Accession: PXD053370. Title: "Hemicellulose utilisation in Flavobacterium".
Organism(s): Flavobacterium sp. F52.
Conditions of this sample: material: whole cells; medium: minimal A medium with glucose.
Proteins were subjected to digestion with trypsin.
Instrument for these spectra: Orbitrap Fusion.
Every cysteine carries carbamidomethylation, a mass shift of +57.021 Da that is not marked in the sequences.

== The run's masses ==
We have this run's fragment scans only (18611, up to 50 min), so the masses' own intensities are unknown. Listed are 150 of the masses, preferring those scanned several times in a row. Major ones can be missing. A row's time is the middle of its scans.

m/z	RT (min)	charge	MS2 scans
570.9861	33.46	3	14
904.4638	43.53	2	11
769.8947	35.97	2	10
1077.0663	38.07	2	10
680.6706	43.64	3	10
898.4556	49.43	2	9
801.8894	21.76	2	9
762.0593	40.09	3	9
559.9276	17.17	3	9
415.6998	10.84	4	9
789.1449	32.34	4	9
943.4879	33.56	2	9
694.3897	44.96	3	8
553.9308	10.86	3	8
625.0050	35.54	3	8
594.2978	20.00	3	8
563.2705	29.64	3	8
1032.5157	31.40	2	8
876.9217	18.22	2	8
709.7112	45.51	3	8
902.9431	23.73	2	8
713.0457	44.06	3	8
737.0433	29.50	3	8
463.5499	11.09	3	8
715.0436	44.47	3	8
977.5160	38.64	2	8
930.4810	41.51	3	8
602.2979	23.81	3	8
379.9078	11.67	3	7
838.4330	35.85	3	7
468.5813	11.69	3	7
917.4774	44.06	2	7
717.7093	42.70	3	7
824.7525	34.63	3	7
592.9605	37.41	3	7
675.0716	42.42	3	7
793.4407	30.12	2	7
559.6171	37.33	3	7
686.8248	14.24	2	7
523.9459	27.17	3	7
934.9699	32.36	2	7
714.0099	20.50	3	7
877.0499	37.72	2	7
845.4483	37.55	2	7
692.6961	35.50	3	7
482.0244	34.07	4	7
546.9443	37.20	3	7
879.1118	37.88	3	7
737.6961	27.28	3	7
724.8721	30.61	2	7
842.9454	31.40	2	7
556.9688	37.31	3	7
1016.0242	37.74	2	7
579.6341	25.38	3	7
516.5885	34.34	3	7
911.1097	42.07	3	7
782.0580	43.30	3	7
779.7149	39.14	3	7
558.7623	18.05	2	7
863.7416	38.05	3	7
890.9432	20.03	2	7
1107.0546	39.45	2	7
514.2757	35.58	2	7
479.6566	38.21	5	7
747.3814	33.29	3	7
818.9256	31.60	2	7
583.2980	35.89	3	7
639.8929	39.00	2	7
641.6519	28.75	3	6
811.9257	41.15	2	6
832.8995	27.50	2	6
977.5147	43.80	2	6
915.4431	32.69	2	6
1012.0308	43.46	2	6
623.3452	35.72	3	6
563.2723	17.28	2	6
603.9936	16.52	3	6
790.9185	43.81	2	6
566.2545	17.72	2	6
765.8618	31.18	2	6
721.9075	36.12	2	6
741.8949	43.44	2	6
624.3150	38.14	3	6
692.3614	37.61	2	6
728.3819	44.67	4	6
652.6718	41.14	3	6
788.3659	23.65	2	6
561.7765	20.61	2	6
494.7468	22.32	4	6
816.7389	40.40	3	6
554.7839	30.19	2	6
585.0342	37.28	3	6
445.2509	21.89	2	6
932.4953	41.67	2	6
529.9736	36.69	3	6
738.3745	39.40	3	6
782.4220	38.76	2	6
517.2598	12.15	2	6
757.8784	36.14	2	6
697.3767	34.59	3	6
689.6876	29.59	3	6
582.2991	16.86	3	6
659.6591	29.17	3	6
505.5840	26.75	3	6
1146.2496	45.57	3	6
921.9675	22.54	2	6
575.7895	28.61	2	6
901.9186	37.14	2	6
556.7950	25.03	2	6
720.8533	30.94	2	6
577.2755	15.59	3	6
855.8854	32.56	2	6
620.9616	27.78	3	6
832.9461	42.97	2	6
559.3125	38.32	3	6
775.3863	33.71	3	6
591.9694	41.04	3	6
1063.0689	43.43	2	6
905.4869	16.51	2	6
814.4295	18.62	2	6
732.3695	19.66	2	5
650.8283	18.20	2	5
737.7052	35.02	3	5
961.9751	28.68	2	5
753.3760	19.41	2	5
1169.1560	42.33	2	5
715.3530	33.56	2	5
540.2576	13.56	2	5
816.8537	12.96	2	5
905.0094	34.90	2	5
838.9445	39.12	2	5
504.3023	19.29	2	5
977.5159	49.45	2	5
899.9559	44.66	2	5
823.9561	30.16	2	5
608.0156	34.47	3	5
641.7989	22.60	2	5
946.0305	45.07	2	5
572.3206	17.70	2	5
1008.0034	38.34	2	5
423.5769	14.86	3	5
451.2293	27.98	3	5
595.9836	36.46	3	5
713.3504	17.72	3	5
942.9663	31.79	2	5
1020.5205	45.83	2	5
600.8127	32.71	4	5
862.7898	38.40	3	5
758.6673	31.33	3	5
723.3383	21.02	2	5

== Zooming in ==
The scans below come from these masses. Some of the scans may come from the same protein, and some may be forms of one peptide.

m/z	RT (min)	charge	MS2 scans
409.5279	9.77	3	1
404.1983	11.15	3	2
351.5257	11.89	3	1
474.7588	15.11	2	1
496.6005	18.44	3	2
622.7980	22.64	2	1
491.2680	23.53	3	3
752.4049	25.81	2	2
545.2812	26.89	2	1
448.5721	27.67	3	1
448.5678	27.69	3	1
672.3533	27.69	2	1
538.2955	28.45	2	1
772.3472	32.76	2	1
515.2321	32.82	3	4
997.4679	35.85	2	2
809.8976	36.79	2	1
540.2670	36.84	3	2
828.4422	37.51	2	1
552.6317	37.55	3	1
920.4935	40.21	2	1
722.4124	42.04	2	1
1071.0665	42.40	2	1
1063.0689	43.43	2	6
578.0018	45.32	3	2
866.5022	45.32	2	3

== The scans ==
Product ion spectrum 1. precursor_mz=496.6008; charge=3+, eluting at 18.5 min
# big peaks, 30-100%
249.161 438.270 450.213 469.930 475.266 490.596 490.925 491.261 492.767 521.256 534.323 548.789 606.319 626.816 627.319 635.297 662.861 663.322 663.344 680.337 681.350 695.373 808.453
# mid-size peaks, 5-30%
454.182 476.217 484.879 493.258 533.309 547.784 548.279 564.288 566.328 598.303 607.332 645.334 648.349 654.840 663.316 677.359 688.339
Putative IDs: {"KAGLYM[Oxidation]IEQYKK": 0.90}
From: Bacterial leucyl aminopeptidase (BB050_02931, A0AAC9D3R1, Flavobacterium anhuiense)
Peak labels:
438.270  y3
475.266  precursor-CH4SO+++
490.596  precursor-H2O+++
490.925  precursor-NH3+++
491.261  precursor-NH3+++ isotope
533.309  b5
566.328  y4
598.303  b10-H2O++
663.316  b6-NH3
677.359  y5-H2O
680.337  b6
695.373  y5
808.453  y6

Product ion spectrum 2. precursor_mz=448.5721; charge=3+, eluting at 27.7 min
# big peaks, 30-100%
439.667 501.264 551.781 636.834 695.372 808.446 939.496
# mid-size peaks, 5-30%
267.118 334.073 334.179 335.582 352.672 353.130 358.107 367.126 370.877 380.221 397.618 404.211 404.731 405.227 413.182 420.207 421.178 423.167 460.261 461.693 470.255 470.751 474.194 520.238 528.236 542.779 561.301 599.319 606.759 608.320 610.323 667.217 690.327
Putative IDs: {"AGLYMIEQYKK": 0.99}
From: Bacterial leucyl aminopeptidase (BB050_02931, A0AAC9D3R1, Flavobacterium anhuiense)
Peak labels:
404.731  y6++
470.255  y7++
542.779  y8-H2O++
551.781  y8++
599.319  y9-H2O++
608.320  y9++
636.834  y10++
695.372  y5
808.446  y6
939.496  y7

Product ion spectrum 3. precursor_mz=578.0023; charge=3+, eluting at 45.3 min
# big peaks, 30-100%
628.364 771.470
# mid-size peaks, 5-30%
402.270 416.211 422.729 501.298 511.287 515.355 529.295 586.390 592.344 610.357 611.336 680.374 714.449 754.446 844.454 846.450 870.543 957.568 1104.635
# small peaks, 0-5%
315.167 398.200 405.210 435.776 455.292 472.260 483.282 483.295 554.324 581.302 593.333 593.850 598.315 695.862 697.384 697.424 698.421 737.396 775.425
Putative IDs: {"TNVTLVFSVGQAILAAK": 0.99}
From: Probable transaldolase (tal, A0A444W5G4, Flavobacterium anhuiense)
Peak labels:
315.167  b3
398.200  b4-H2O
402.270  y4
416.211  b4
435.776  y9++
501.298  a5
511.287  b5-H2O
515.355  y5
529.295  b5
586.390  y6
593.850  y12-NH3++
610.357  b6-H2O
611.336  b6-NH3
628.364  b6
697.424  y7-NH3
714.449  y7
754.446  y8-NH3
771.470  y8
775.425  b7
844.454  b8-H2O
870.543  y9
957.568  y10
1104.635  y11

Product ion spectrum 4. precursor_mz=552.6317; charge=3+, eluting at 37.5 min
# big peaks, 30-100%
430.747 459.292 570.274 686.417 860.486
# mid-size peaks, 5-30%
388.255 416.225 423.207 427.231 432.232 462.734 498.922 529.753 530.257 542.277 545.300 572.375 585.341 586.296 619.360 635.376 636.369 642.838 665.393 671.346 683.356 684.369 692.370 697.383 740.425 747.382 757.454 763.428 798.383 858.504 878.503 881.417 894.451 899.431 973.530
Putative IDs: {"M[Oxidation]KFFIDTANLAQIK": 0.99}
From: Probable transaldolase (tal, A0A444W5G4, Flavobacterium anhuiense)
Peak labels:
388.255  y3
423.207  b3
427.231  internal NLAQ
459.292  y4
542.277  a4
570.274  b4
572.375  y5
619.360  b5-CH4SO
683.356  b5
686.417  y6
740.425  y7-NH3
757.454  y7
798.383  b6
858.504  y8
881.417  b7-H2O
899.431  b7
973.530  y9

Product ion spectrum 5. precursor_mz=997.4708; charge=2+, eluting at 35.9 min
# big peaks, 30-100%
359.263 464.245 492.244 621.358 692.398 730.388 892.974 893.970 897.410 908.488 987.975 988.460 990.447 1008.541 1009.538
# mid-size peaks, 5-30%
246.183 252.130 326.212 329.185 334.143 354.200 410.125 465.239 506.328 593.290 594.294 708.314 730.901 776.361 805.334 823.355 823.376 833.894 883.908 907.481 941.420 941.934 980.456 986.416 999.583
Putative IDs: {"LSQYTEDYSNTADFIVK": 0.99}
From: Iron-containing alcohol dehydrogenase (NU08_1747, A0A444W0Q6, Flavobacterium anhuiense)
Peak labels:
246.183  y2
329.185  b3
359.263  y3
464.245  a4
492.244  b4
506.328  y4
593.290  b5
621.358  y5
692.398  y6
897.410  y15++
907.481  y8
988.460  precursor-H2O++

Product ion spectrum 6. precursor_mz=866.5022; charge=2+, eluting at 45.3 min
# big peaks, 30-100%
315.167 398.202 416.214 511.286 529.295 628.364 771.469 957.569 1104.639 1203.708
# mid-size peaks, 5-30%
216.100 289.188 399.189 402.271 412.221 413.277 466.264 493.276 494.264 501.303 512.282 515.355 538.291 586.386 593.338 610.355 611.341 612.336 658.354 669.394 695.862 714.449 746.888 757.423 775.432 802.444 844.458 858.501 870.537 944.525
The same neutral mass as scan 3, at another charge and at about the same time. Recurring here: that scan's y4, y5, y6, y7, y8, y9, y10 and y11.
Putative IDs: {"TNVTLVFSVGQAILAAK": 0.99}
From: Probable transaldolase (tal, A0A444W5G4, Flavobacterium anhuiense)
Peak labels:
216.100  b2
289.188  y3
315.167  b3
398.202  b4-H2O
399.189  b4-NH3
402.271  y4
413.277  internal VTLV
416.214  b4
501.303  a5
511.286  b5-H2O
515.355  y5
529.295  b5
586.386  y6
610.355  b6-H2O
611.341  b6-NH3
628.364  b6
714.449  y7
757.423  b7-H2O
771.469  y8
775.432  b7
844.458  b8-H2O
870.537  y9
957.569  y10
1104.639  y11
1203.708  y12

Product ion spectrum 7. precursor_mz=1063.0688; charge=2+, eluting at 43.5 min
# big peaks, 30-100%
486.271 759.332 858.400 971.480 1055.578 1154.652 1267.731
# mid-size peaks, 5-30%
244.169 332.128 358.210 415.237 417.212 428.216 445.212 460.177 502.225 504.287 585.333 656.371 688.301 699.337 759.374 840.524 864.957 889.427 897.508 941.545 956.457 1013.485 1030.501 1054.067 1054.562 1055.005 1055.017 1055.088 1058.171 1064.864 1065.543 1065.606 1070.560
Putative IDs: {"AMEIGADAVLVNTAIAVAGNPK": 0.99}
From: Thiazole synthase (thiG, A0ABY0L5B8, Flavobacterium anhuiense)
Peak labels:
244.169  y2
332.128  b3
358.210  y3
415.237  y4
445.212  b4
486.271  y5
502.225  b5
585.333  y6
656.371  y7
688.301  b7
759.332  b8
858.400  b9
897.508  y19++
941.545  y10
971.480  b10
1054.067  precursor-H2O++
1054.562  precursor-NH3++
1055.578  y11
1070.560  b11
1154.652  y12
1267.731  y13

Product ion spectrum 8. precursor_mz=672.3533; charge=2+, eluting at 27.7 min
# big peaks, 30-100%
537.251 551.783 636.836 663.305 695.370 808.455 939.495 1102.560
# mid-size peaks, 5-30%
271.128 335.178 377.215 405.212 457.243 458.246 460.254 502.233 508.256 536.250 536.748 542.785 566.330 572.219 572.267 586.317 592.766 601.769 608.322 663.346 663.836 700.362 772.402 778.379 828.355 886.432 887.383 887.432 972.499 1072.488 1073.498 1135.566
The same neutral mass as scan 2, at another charge and at about the same time. Shared peaks include that scan's y5, y6, y7, y8++, y9++ and y10++.
Putative IDs: {"AGLYMIEQYKK": 0.99}
From: Bacterial leucyl aminopeptidase (BB050_02931, A0AAC9D3R1, Flavobacterium anhuiense)
Peak labels:
377.215  a4
405.212  b4
502.233  internal MIEQ
508.256  a5
536.250  b5
542.785  y8-H2O++
551.783  y8++
566.330  y4
608.322  y9++
636.836  y10++
663.346  precursor-H2O++
663.836  precursor-NH3++
695.370  y5
778.379  b7
808.455  y6
939.495  y7
1102.560  y8

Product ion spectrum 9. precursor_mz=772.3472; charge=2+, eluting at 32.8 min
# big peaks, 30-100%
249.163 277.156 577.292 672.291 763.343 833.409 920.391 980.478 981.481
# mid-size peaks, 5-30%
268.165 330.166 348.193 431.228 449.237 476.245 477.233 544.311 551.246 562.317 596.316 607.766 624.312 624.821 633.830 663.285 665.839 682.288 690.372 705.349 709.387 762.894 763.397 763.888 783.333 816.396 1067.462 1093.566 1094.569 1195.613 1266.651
Putative IDs: {"TVEFFHTMGMDTK": 0.99}
From: Iron-containing alcohol dehydrogenase (NU08_1747, A0A444W0Q6, Flavobacterium anhuiense)
Peak labels:
330.166  b3
449.237  a4
477.233  b4
551.246  y5
607.766  y10++
624.312  b5
663.285  y11-H2O++
672.291  y11++
682.288  y6
763.343  precursor-H2O++
783.333  y7
920.391  y8
1067.462  y9

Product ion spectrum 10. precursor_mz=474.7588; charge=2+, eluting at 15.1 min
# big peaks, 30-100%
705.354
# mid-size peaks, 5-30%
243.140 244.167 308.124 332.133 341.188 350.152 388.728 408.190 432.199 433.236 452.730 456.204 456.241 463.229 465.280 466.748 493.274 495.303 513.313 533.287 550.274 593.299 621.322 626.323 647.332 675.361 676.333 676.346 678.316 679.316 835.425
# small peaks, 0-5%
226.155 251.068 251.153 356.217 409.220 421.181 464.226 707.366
Putative IDs: {"LEIHPDPK": 0.95}
From: Thiazole synthase (thiG, A0ABY0L5B8, Flavobacterium anhuiense)
Peak labels:
226.155  y2-H2O
244.167  y2
356.217  b3
456.241  y4
463.229  internal IHPD
465.280  a4
493.274  b4
593.299  y5
705.354  b6
835.425  y7

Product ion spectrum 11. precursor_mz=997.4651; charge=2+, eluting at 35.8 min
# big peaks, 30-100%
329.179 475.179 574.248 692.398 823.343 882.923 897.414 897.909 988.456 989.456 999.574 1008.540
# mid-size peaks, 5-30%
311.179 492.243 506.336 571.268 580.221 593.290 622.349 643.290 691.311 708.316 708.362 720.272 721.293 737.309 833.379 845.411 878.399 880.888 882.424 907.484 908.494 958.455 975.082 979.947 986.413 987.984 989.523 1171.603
The same precursor as scan 5 and at about the same time. Shared peaks include scan 5's b3, b4, b5, y4, y6, y8 and y15++.
Putative IDs: {"LSQYTEDYSNTADFIVK": 0.90}
From: Iron-containing alcohol dehydrogenase (NU08_1747, A0A444W0Q6, Flavobacterium anhuiense)
Peak labels:
329.179  b3
492.243  b4
506.336  y4
593.290  b5
692.398  y6
833.379  y14++
897.414  y15++
897.909  y15++ isotope
907.484  y8
988.456  precursor-H2O++

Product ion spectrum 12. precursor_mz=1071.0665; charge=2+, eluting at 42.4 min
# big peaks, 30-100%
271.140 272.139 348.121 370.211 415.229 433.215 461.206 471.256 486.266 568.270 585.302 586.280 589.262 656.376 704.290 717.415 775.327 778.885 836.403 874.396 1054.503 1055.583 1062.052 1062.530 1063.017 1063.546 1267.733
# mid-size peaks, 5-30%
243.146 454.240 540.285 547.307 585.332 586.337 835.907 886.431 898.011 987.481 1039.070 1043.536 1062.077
Against scan 7, the neutral mass is about 16.00 Da heavier. The peaks in common include scan 7's y4, y5, y6, y7, y11 and y13. Shifted by that mass: that scan's b3 to 348.121, b4 to 461.206, b7 to 704.290, b8 to 775.327, b9 to 874.396.
Putative IDs: {"AM[Oxidation]EIGADAVLVNTAIAVAGNPK": 0.99}
From: Thiazole synthase (thiG, A0ABY0L5B8, Flavobacterium anhuiense)
Peak labels:
348.121  b3
415.229  y4
461.206  b4
486.266  y5
585.332  y6
589.262  b6
656.376  y7
704.290  b7
775.327  b8
874.396  b9
987.481  b10
1039.070  precursor-CH4SO++
1055.583  y11
1062.052  precursor-H2O++
1267.733  y13
Likely also present: GNVVTNPGDLMYYGIDATIK (2+, m/z 1071.03): b3 271.140, b5 471.256, y5 547.307, b6 585.302, y7 717.415, y9 1043.536

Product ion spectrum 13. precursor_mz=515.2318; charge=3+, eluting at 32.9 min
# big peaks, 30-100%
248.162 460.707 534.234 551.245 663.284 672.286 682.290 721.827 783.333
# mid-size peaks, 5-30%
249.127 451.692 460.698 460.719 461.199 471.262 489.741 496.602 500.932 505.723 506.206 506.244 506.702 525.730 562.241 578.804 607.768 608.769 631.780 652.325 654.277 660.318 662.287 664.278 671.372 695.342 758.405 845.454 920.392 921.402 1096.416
The same neutral mass as scan 9, in a different charge state and at about the same time. The peaks in common include scan 9's y5, y6, y7, y8, y10++ and y11++.
Putative IDs: {"TVEFFHTMGMDTK": 0.99}
From: Iron-containing alcohol dehydrogenase (NU08_1747, A0A444W0Q6, Flavobacterium anhuiense)
Peak labels:
248.162  y2
451.692  y8-H2O++
460.698  y8++
525.730  b9++
534.234  y9++
551.245  y5
607.768  y10++
663.284  y11-H2O++
664.278  y6-H2O
672.286  y11++
682.290  y6
721.827  y12++
783.333  y7
920.392  y8

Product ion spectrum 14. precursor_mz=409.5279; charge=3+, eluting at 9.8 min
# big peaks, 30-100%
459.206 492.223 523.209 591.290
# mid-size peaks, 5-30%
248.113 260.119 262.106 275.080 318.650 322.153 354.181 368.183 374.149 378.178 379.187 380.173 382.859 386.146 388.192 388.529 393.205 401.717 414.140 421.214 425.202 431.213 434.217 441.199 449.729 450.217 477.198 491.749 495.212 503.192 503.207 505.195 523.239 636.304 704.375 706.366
Putative IDs: {"HTM[Oxidation]HIVNCAK": 0.99}
From: Probable transaldolase (tal, A0A444W5G4, Flavobacterium anhuiense)
Peak labels:
262.106  b4++
275.080  internal NC
318.650  b5++
368.183  b6++
374.149  internal VNC
378.178  y3
386.146  b3
421.214  y7++
425.202  b7++
459.206  b4-CH4SO
492.223  y4
495.212  a4
505.195  b4-H2O
523.209  b4
591.290  y5
704.375  y6

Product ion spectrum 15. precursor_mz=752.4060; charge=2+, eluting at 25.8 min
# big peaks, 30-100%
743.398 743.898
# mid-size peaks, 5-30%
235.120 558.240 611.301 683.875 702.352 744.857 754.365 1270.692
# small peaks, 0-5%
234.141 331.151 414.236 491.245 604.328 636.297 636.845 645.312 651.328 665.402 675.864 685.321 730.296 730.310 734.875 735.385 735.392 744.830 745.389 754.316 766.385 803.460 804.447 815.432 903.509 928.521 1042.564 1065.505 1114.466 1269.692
Putative IDs: {"HPNINLLPNTSGAR": 0.90}
From: Thiazole synthase (thiG, A0ABY0L5B8, Flavobacterium anhuiense)
Peak labels:
235.120  b2
331.151  b3-H2O
665.402  internal PNINLL
683.875  y13++
685.321  y7-NH3
702.352  y7
743.398  precursor-H2O++
743.898  precursor-NH3++
815.432  y8
928.521  y9
1042.564  y10
1269.692  y12

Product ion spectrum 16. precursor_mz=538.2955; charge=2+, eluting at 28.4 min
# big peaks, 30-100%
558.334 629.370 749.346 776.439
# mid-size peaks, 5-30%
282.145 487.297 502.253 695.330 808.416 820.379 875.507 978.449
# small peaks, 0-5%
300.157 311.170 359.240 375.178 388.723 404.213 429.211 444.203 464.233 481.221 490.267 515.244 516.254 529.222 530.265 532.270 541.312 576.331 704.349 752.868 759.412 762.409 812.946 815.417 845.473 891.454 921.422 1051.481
Putative IDs: {"EAVFAAQLAR": 0.99}
From: Thiazole synthase (thiG, A0ABY0L5B8, Flavobacterium anhuiense)
Peak labels:
282.145  b3-H2O
300.157  b3
359.240  y3
388.723  y7++
429.211  b4-H2O
487.297  y4
541.312  y5-NH3
558.334  y5
629.370  y6
759.412  y7-NH3
776.439  y7
875.507  y8

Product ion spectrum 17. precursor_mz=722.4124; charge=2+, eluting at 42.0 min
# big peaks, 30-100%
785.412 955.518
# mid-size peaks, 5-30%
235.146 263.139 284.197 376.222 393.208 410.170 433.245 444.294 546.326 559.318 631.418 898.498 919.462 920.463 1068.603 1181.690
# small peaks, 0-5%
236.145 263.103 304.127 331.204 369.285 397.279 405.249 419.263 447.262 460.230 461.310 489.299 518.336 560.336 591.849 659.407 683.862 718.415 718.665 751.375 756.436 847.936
Putative IDs: {"YVLLGIPEDIGVR": 0.98}
From: Formiminoglutamase (SAMN02927916_2574, A0ABY0LSM0, Flavobacterium anhuiense)
Peak labels:
235.146  a2
263.139  b2
284.197  internal LLG
331.204  y3
376.222  b3
393.208  y7++
397.279  internal LLGI
444.294  y4
461.310  a4
489.299  b4
518.336  a5
546.326  b5
559.318  y5
631.418  a6
659.407  b6
785.412  y7
898.498  y8
955.518  y9
1068.603  y10
1181.690  y11

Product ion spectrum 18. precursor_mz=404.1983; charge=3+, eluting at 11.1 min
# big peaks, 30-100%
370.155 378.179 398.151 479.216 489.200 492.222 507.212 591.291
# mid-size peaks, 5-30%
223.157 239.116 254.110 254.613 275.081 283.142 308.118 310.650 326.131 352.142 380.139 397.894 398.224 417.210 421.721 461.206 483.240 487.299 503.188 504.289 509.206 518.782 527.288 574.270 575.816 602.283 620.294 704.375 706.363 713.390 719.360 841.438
Compared with scan 14, this peptide measures about 15.99 Da lighter. The peaks in common include that scan's y3, y4, y5 and y6. Moved by the same mass, divided by the ion's charge: scan 14's b3 to 370.155, b4 to 507.212, b4++ to 254.110, b5++ to 310.650, b7++ to 417.210.
Putative IDs: {"HTMHIVNCAK": 0.99}
From: Probable transaldolase (tal, A0A444W5G4, Flavobacterium anhuiense)
Peak labels:
239.116  b2
254.110  b4++
275.081  internal NC
310.650  b5++
352.142  b3-H2O
370.155  b3
378.179  y3
417.210  b7++
479.216  a4
483.240  internal TMHI
489.200  b4-H2O
492.222  y4
507.212  b4
574.270  y5-NH3
591.291  y5
602.283  b5-H2O
620.294  b5
704.375  y6
719.360  b6
841.438  y7

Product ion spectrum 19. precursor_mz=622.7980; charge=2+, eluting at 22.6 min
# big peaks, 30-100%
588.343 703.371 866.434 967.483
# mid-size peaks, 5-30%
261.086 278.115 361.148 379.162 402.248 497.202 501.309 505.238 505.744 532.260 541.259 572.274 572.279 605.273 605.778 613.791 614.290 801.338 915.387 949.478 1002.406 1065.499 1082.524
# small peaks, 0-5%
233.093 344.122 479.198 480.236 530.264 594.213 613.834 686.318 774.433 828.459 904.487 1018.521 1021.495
Putative IDs: {"YNTYDSVNIR": 0.99}
From: Formiminoglutamase (SAMN02927916_2574, A0ABY0LSM0, Flavobacterium anhuiense)
Peak labels:
261.086  b2-NH3
278.115  b2
361.148  b3-H2O
379.162  b3
402.248  y3
501.309  y4
532.260  y9-H2O++
541.259  y9++
588.343  y5
613.791  precursor-H2O++
614.290  precursor-NH3++
703.371  y6
866.434  y7
949.478  y8-H2O
967.483  y8

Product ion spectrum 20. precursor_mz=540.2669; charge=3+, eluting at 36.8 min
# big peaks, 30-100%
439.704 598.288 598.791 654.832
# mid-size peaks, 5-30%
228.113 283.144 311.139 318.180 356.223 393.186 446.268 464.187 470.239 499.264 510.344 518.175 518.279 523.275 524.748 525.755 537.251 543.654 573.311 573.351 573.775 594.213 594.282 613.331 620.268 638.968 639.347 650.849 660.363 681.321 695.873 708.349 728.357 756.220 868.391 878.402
Putative IDs: {"YFIFGLHENYTSK": 0.90}
From: Formiminoglutamase (SAMN02927916_2574, A0ABY0LSM0, Flavobacterium anhuiense)
Peak labels:
283.144  a2
311.139  b2
318.180  internal IFG
439.704  y7++
524.748  y9++
594.282  y5-H2O
598.288  y10++
654.832  y11++
728.357  y12++
878.402  y7

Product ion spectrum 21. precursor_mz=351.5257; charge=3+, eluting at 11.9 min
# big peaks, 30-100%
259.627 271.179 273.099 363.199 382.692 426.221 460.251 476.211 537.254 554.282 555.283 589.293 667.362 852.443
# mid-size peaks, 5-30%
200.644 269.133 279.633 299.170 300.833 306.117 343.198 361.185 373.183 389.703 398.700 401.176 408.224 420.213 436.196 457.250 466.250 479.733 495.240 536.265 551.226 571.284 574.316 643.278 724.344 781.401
Putative IDs: {"SIANIQHNR": 0.99}
From: Formiminoglutamase (SAMN02927916_2574, A0ABY0LSM0, Flavobacterium anhuiense)
Peak labels:
269.133  y4-NH3++
299.170  internal IAN
382.692  y6-NH3++
426.221  y3
536.265  y4-H2O
537.254  y4-NH3
554.282  y4
667.362  y5
781.401  y6
852.443  y7

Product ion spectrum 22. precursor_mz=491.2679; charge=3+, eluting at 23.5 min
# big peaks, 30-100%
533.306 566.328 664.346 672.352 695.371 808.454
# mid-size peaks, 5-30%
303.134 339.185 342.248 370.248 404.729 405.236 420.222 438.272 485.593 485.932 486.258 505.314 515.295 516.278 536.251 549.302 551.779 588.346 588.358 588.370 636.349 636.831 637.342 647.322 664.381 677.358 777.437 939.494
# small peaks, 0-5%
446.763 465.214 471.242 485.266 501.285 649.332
Against scan 1, this peptide measures about 16.00 Da lighter. The peaks in common include scan 1's b5, y3, y4, y5 and y6. Moved by the same mass: scan 1's b6 to 664.346.
Putative IDs: {"KAGLYMIEQYKK": 0.99}
From: Bacterial leucyl aminopeptidase (BB050_02931, A0AAC9D3R1, Flavobacterium anhuiense)
Peak labels:
339.185  y5-H2O++
342.248  a4
370.248  b4
404.729  y6++
420.222  internal QYK
438.272  y3
465.214  internal GLYM
485.266  precursor-H2O+++
485.593  precursor-NH3+++
485.932  precursor-NH3+++ isotope
505.314  a5
515.295  b5-H2O
516.278  b5-NH3
533.306  b5
549.302  y4-NH3
551.779  y8++
566.328  y4
636.349  a6
636.831  y10++
647.322  b6-NH3
664.346  b6
672.352  y11++
677.358  y5-H2O
695.371  y5
777.437  b7
808.454  y6
939.494  y7

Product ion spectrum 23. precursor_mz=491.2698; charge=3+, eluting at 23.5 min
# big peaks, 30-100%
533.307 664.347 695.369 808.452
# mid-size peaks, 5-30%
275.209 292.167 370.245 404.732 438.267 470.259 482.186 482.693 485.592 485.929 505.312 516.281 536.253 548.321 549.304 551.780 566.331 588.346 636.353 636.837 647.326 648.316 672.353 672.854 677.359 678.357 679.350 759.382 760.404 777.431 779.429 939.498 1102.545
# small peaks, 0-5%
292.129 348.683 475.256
Same precursor as scan 22 and at about the same time. The peaks in common include scan 22's y4, y5, y6, y6++, y7, y8++, y10++ and y11++.
Putative IDs: {"KAGLYMIEQYKK": 0.99}
From: Bacterial leucyl aminopeptidase (BB050_02931, A0AAC9D3R1, Flavobacterium anhuiense)
Peak labels:
275.209  y2
292.129  internal QY
292.167  internal YK
370.245  b4
404.732  y6++
438.267  y3
470.259  y7++
485.592  precursor-NH3+++
485.929  precursor-NH3+++ isotope
505.312  a5
516.281  b5-NH3
533.307  b5
548.321  y4-H2O
549.304  y4-NH3
551.780  y8++
566.331  y4
636.353  a6
636.837  y10++
647.326  b6-NH3
664.347  b6
672.353  y11++
672.854  y11++ isotope
677.359  y5-H2O
695.369  y5
760.404  b7-NH3
777.431  b7
808.452  y6
939.498  y7
1102.545  y8

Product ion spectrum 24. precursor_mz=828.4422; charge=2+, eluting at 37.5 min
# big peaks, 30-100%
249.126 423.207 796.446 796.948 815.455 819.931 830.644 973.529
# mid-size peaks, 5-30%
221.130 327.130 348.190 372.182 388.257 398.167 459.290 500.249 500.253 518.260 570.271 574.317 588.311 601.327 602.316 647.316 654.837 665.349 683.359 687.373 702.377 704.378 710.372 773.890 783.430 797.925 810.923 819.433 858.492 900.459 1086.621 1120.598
The same neutral mass as scan 4, in a different charge state and at about the same time. The peaks in common include scan 4's b3, b4, b5, y3, y4, y8 and y9.
Putative IDs: {"M[Oxidation]KFFIDTANLAQIK": 0.90}
From: Probable transaldolase (tal, A0A444W5G4, Flavobacterium anhuiense)
Peak labels:
388.257  y3
423.207  b3
459.290  y4
570.271  b4
665.349  b5-H2O
683.359  b5
796.446  precursor-CH4SO++
796.948  precursor-CH4SO++ isotope
819.433  precursor-H2O++
819.931  precursor-NH3++
858.492  y8
973.529  y9
1086.621  y10

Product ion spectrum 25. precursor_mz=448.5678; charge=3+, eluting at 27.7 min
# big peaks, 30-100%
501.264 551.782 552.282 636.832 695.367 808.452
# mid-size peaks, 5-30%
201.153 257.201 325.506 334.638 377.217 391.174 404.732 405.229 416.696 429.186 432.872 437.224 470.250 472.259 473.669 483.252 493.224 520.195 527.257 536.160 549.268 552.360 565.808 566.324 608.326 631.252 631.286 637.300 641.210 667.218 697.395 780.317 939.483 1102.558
The same neutral mass as scan 8, in a different charge state and at about the same time. Recurring here: that scan's y4, y5, y6, y7, y8, y8++, y9++ and y10++.
Putative IDs: {"AGLYMIEQYKK": 0.90}
From: Bacterial leucyl aminopeptidase (BB050_02931, A0AAC9D3R1, Flavobacterium anhuiense)
Peak labels:
404.732  y6++
470.250  y7++
549.268  internal EQYK
551.782  y8++
566.324  y4
608.326  y9++
636.832  y10++
695.367  y5
808.452  y6
939.483  y7
1102.558  y8

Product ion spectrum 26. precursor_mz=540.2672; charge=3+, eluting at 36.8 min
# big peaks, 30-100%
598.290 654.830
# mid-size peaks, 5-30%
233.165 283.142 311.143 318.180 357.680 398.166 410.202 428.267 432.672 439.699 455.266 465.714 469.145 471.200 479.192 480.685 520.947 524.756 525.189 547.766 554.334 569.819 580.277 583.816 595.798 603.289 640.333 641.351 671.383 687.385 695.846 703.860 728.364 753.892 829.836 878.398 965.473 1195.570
Same precursor as scan 20 and at about the same time. Recurring here: scan 20's y7, y7++, y9++, y10++, y11++ and y12++.
Putative IDs: {"YFIFGLHENYTSK": 0.90}
From: Formiminoglutamase (SAMN02927916_2574, A0ABY0LSM0, Flavobacterium anhuiense)
Peak labels:
283.142  a2
318.180  internal IFG
439.699  y7++
524.756  y9++
598.290  y10++
654.830  y11++
728.364  y12++
878.398  y7
1195.570  y10

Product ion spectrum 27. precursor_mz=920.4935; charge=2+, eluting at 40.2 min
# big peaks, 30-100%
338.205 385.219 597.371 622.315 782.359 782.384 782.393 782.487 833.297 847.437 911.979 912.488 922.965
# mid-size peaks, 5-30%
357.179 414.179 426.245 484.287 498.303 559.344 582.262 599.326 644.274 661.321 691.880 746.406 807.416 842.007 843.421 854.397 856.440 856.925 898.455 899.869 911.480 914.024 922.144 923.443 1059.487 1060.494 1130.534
Putative IDs: {"RIDLETDTDAILSHLK": 0.99}
From: Thiazole synthase (thiG, A0ABY0L5B8, Flavobacterium anhuiense)
Peak labels:
385.219  b3
484.287  y4
498.303  b4
597.371  y5
622.315  b11++
782.384  b14-NH3++
843.421  b7
847.437  b15++
911.480  precursor-H2O++
911.979  precursor-NH3++
912.488  precursor-NH3++ isotope
1059.487  b9
1130.534  b10

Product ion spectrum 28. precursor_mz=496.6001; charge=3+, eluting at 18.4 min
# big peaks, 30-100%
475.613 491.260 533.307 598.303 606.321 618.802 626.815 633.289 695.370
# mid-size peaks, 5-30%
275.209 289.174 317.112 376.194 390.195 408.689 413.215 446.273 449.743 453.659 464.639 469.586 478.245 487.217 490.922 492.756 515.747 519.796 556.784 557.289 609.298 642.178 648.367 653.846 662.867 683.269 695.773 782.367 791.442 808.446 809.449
Same precursor as scan 1 and at about the same time. The peaks in common include scan 1's b5, y5 and y6.
Putative IDs: {"KAGLYM[Oxidation]IEQYKK": 0.90}
From: Bacterial leucyl aminopeptidase (BB050_02931, A0AAC9D3R1, Flavobacterium anhuiense)
Peak labels:
275.209  y2
478.245  y7++
490.922  precursor-NH3+++
491.260  precursor-NH3+++ isotope
533.307  b5
598.303  b10-H2O++
695.370  y5
791.442  y6-NH3
808.446  y6
809.449  y6 isotope

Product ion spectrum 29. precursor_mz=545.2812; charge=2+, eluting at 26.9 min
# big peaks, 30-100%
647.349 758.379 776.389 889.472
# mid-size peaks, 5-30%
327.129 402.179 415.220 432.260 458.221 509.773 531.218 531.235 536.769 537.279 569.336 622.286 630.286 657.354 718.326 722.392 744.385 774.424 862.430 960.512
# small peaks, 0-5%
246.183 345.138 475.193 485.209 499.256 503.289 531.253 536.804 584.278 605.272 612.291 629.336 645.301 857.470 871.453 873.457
Putative IDs: {"EALETNWVK": 0.99}
From: Thiazole synthase (thiG, A0ABY0L5B8, Flavobacterium anhuiense)
Peak labels:
246.183  y2
327.129  internal ETN-H2O
345.138  internal ETN
415.220  internal ALET
432.260  y3
458.221  internal LETN
531.218  internal ETNW
536.769  precursor-NH3++
629.336  y5-H2O
647.349  y5
758.379  y6-H2O
776.389  y6
871.453  y7-H2O
889.472  y7
960.512  y8

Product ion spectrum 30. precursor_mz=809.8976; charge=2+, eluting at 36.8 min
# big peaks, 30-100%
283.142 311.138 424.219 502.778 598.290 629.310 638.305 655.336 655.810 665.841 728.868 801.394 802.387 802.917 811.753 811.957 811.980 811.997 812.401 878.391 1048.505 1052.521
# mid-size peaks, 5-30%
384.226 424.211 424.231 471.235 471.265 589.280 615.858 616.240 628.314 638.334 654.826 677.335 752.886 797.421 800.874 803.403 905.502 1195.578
Same neutral mass as scan 26, in a different charge state and at about the same time. Shared peaks include scan 26's y7, y10, y10++ and y11++.
Putative IDs: {"YFIFGLHENYTSK": 0.90}
From: Formiminoglutamase (SAMN02927916_2574, A0ABY0LSM0, Flavobacterium anhuiense)
Peak labels:
283.142  a2
311.138  b2
424.219  b3
589.280  y10-H2O++
598.290  y10++
628.314  b5
654.826  y11++
801.394  precursor-NH3++
878.391  y7
1048.505  y9
1195.578  y10

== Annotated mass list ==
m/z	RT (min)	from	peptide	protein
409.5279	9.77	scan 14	HTM[Oxidation]HIVNCAK	tal
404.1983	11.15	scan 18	HTMHIVNCAK	tal
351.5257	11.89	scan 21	SIANIQHNR	Formiminoglutamase (A0ABY0LSM0)
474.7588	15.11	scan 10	LEIHPDPK	thiG
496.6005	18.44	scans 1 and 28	KAGLYM[Oxidation]IEQYKK	Bacterial leucyl aminopeptidase (A0AAC9D3R1)
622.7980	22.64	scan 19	YNTYDSVNIR	Formiminoglutamase (A0ABY0LSM0)
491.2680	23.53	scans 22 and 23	KAGLYMIEQYKK	Bacterial leucyl aminopeptidase (A0AAC9D3R1)
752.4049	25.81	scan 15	HPNINLLPNTSGAR	thiG
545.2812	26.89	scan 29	EALETNWVK	thiG
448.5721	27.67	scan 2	AGLYMIEQYKK	Bacterial leucyl aminopeptidase (A0AAC9D3R1)
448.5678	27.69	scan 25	AGLYMIEQYKK	Bacterial leucyl aminopeptidase (A0AAC9D3R1)
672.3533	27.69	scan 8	AGLYMIEQYKK	Bacterial leucyl aminopeptidase (A0AAC9D3R1)
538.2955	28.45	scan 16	EAVFAAQLAR	thiG
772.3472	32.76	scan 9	TVEFFHTMGMDTK	Iron-containing alcohol dehydrogenase (A0A444W0Q6)
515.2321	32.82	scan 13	TVEFFHTMGMDTK	Iron-containing alcohol dehydrogenase (A0A444W0Q6)
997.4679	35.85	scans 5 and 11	LSQYTEDYSNTADFIVK	Iron-containing alcohol dehydrogenase (A0A444W0Q6)
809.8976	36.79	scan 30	YFIFGLHENYTSK	Formiminoglutamase (A0ABY0LSM0)
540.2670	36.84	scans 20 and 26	YFIFGLHENYTSK	Formiminoglutamase (A0ABY0LSM0)
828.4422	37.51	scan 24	M[Oxidation]KFFIDTANLAQIK	tal
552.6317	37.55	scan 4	M[Oxidation]KFFIDTANLAQIK	tal
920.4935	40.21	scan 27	RIDLETDTDAILSHLK	thiG
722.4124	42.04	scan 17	YVLLGIPEDIGVR	Formiminoglutamase (A0ABY0LSM0)
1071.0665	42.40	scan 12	AM[Oxidation]EIGADAVLVNTAIAVAGNPK	thiG
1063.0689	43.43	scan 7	AMEIGADAVLVNTAIAVAGNPK	thiG
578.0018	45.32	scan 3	TNVTLVFSVGQAILAAK	tal
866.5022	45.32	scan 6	TNVTLVFSVGQAILAAK	tal

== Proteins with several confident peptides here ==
- Scans 1, 2, 8, 22, 23, 25 and 28: 2 peptides of Bacterial leucyl aminopeptidase (BB050_02931, A0AAC9D3R1, Flavobacterium anhuiense). These scans cover residues 66-77 of its 338 residues.
- Scans 3, 4, 6, 14, 18 and 24: 3 peptides of Probable transaldolase (tal, A0A444W5G4, Flavobacterium anhuiense). These scans cover residues 1-14, 108-124 and 171-180 of its 218 residues.
- Scans 5, 9, 11 and 13: 2 peptides of Iron-containing alcohol dehydrogenase (NU08_1747, A0A444W0Q6, Flavobacterium anhuiense). These scans cover residues 327-356 of its 385 residues.
- Scans 7, 10, 12, 15, 16, 27 and 29: 6 peptides of Thiazole synthase (thiG, A0ABY0L5B8, Flavobacterium anhuiense). These scans cover residues 48-77, 81-107 and 197-218 of its 258 residues.
- Scans 17, 19, 20, 21, 26 and 30: 4 peptides of Formiminoglutamase (SAMN02927916_2574, A0ABY0LSM0, Flavobacterium anhuiense). These scans cover residues 49-61, 79-87, 208-220 and 235-244 of its 345 residues.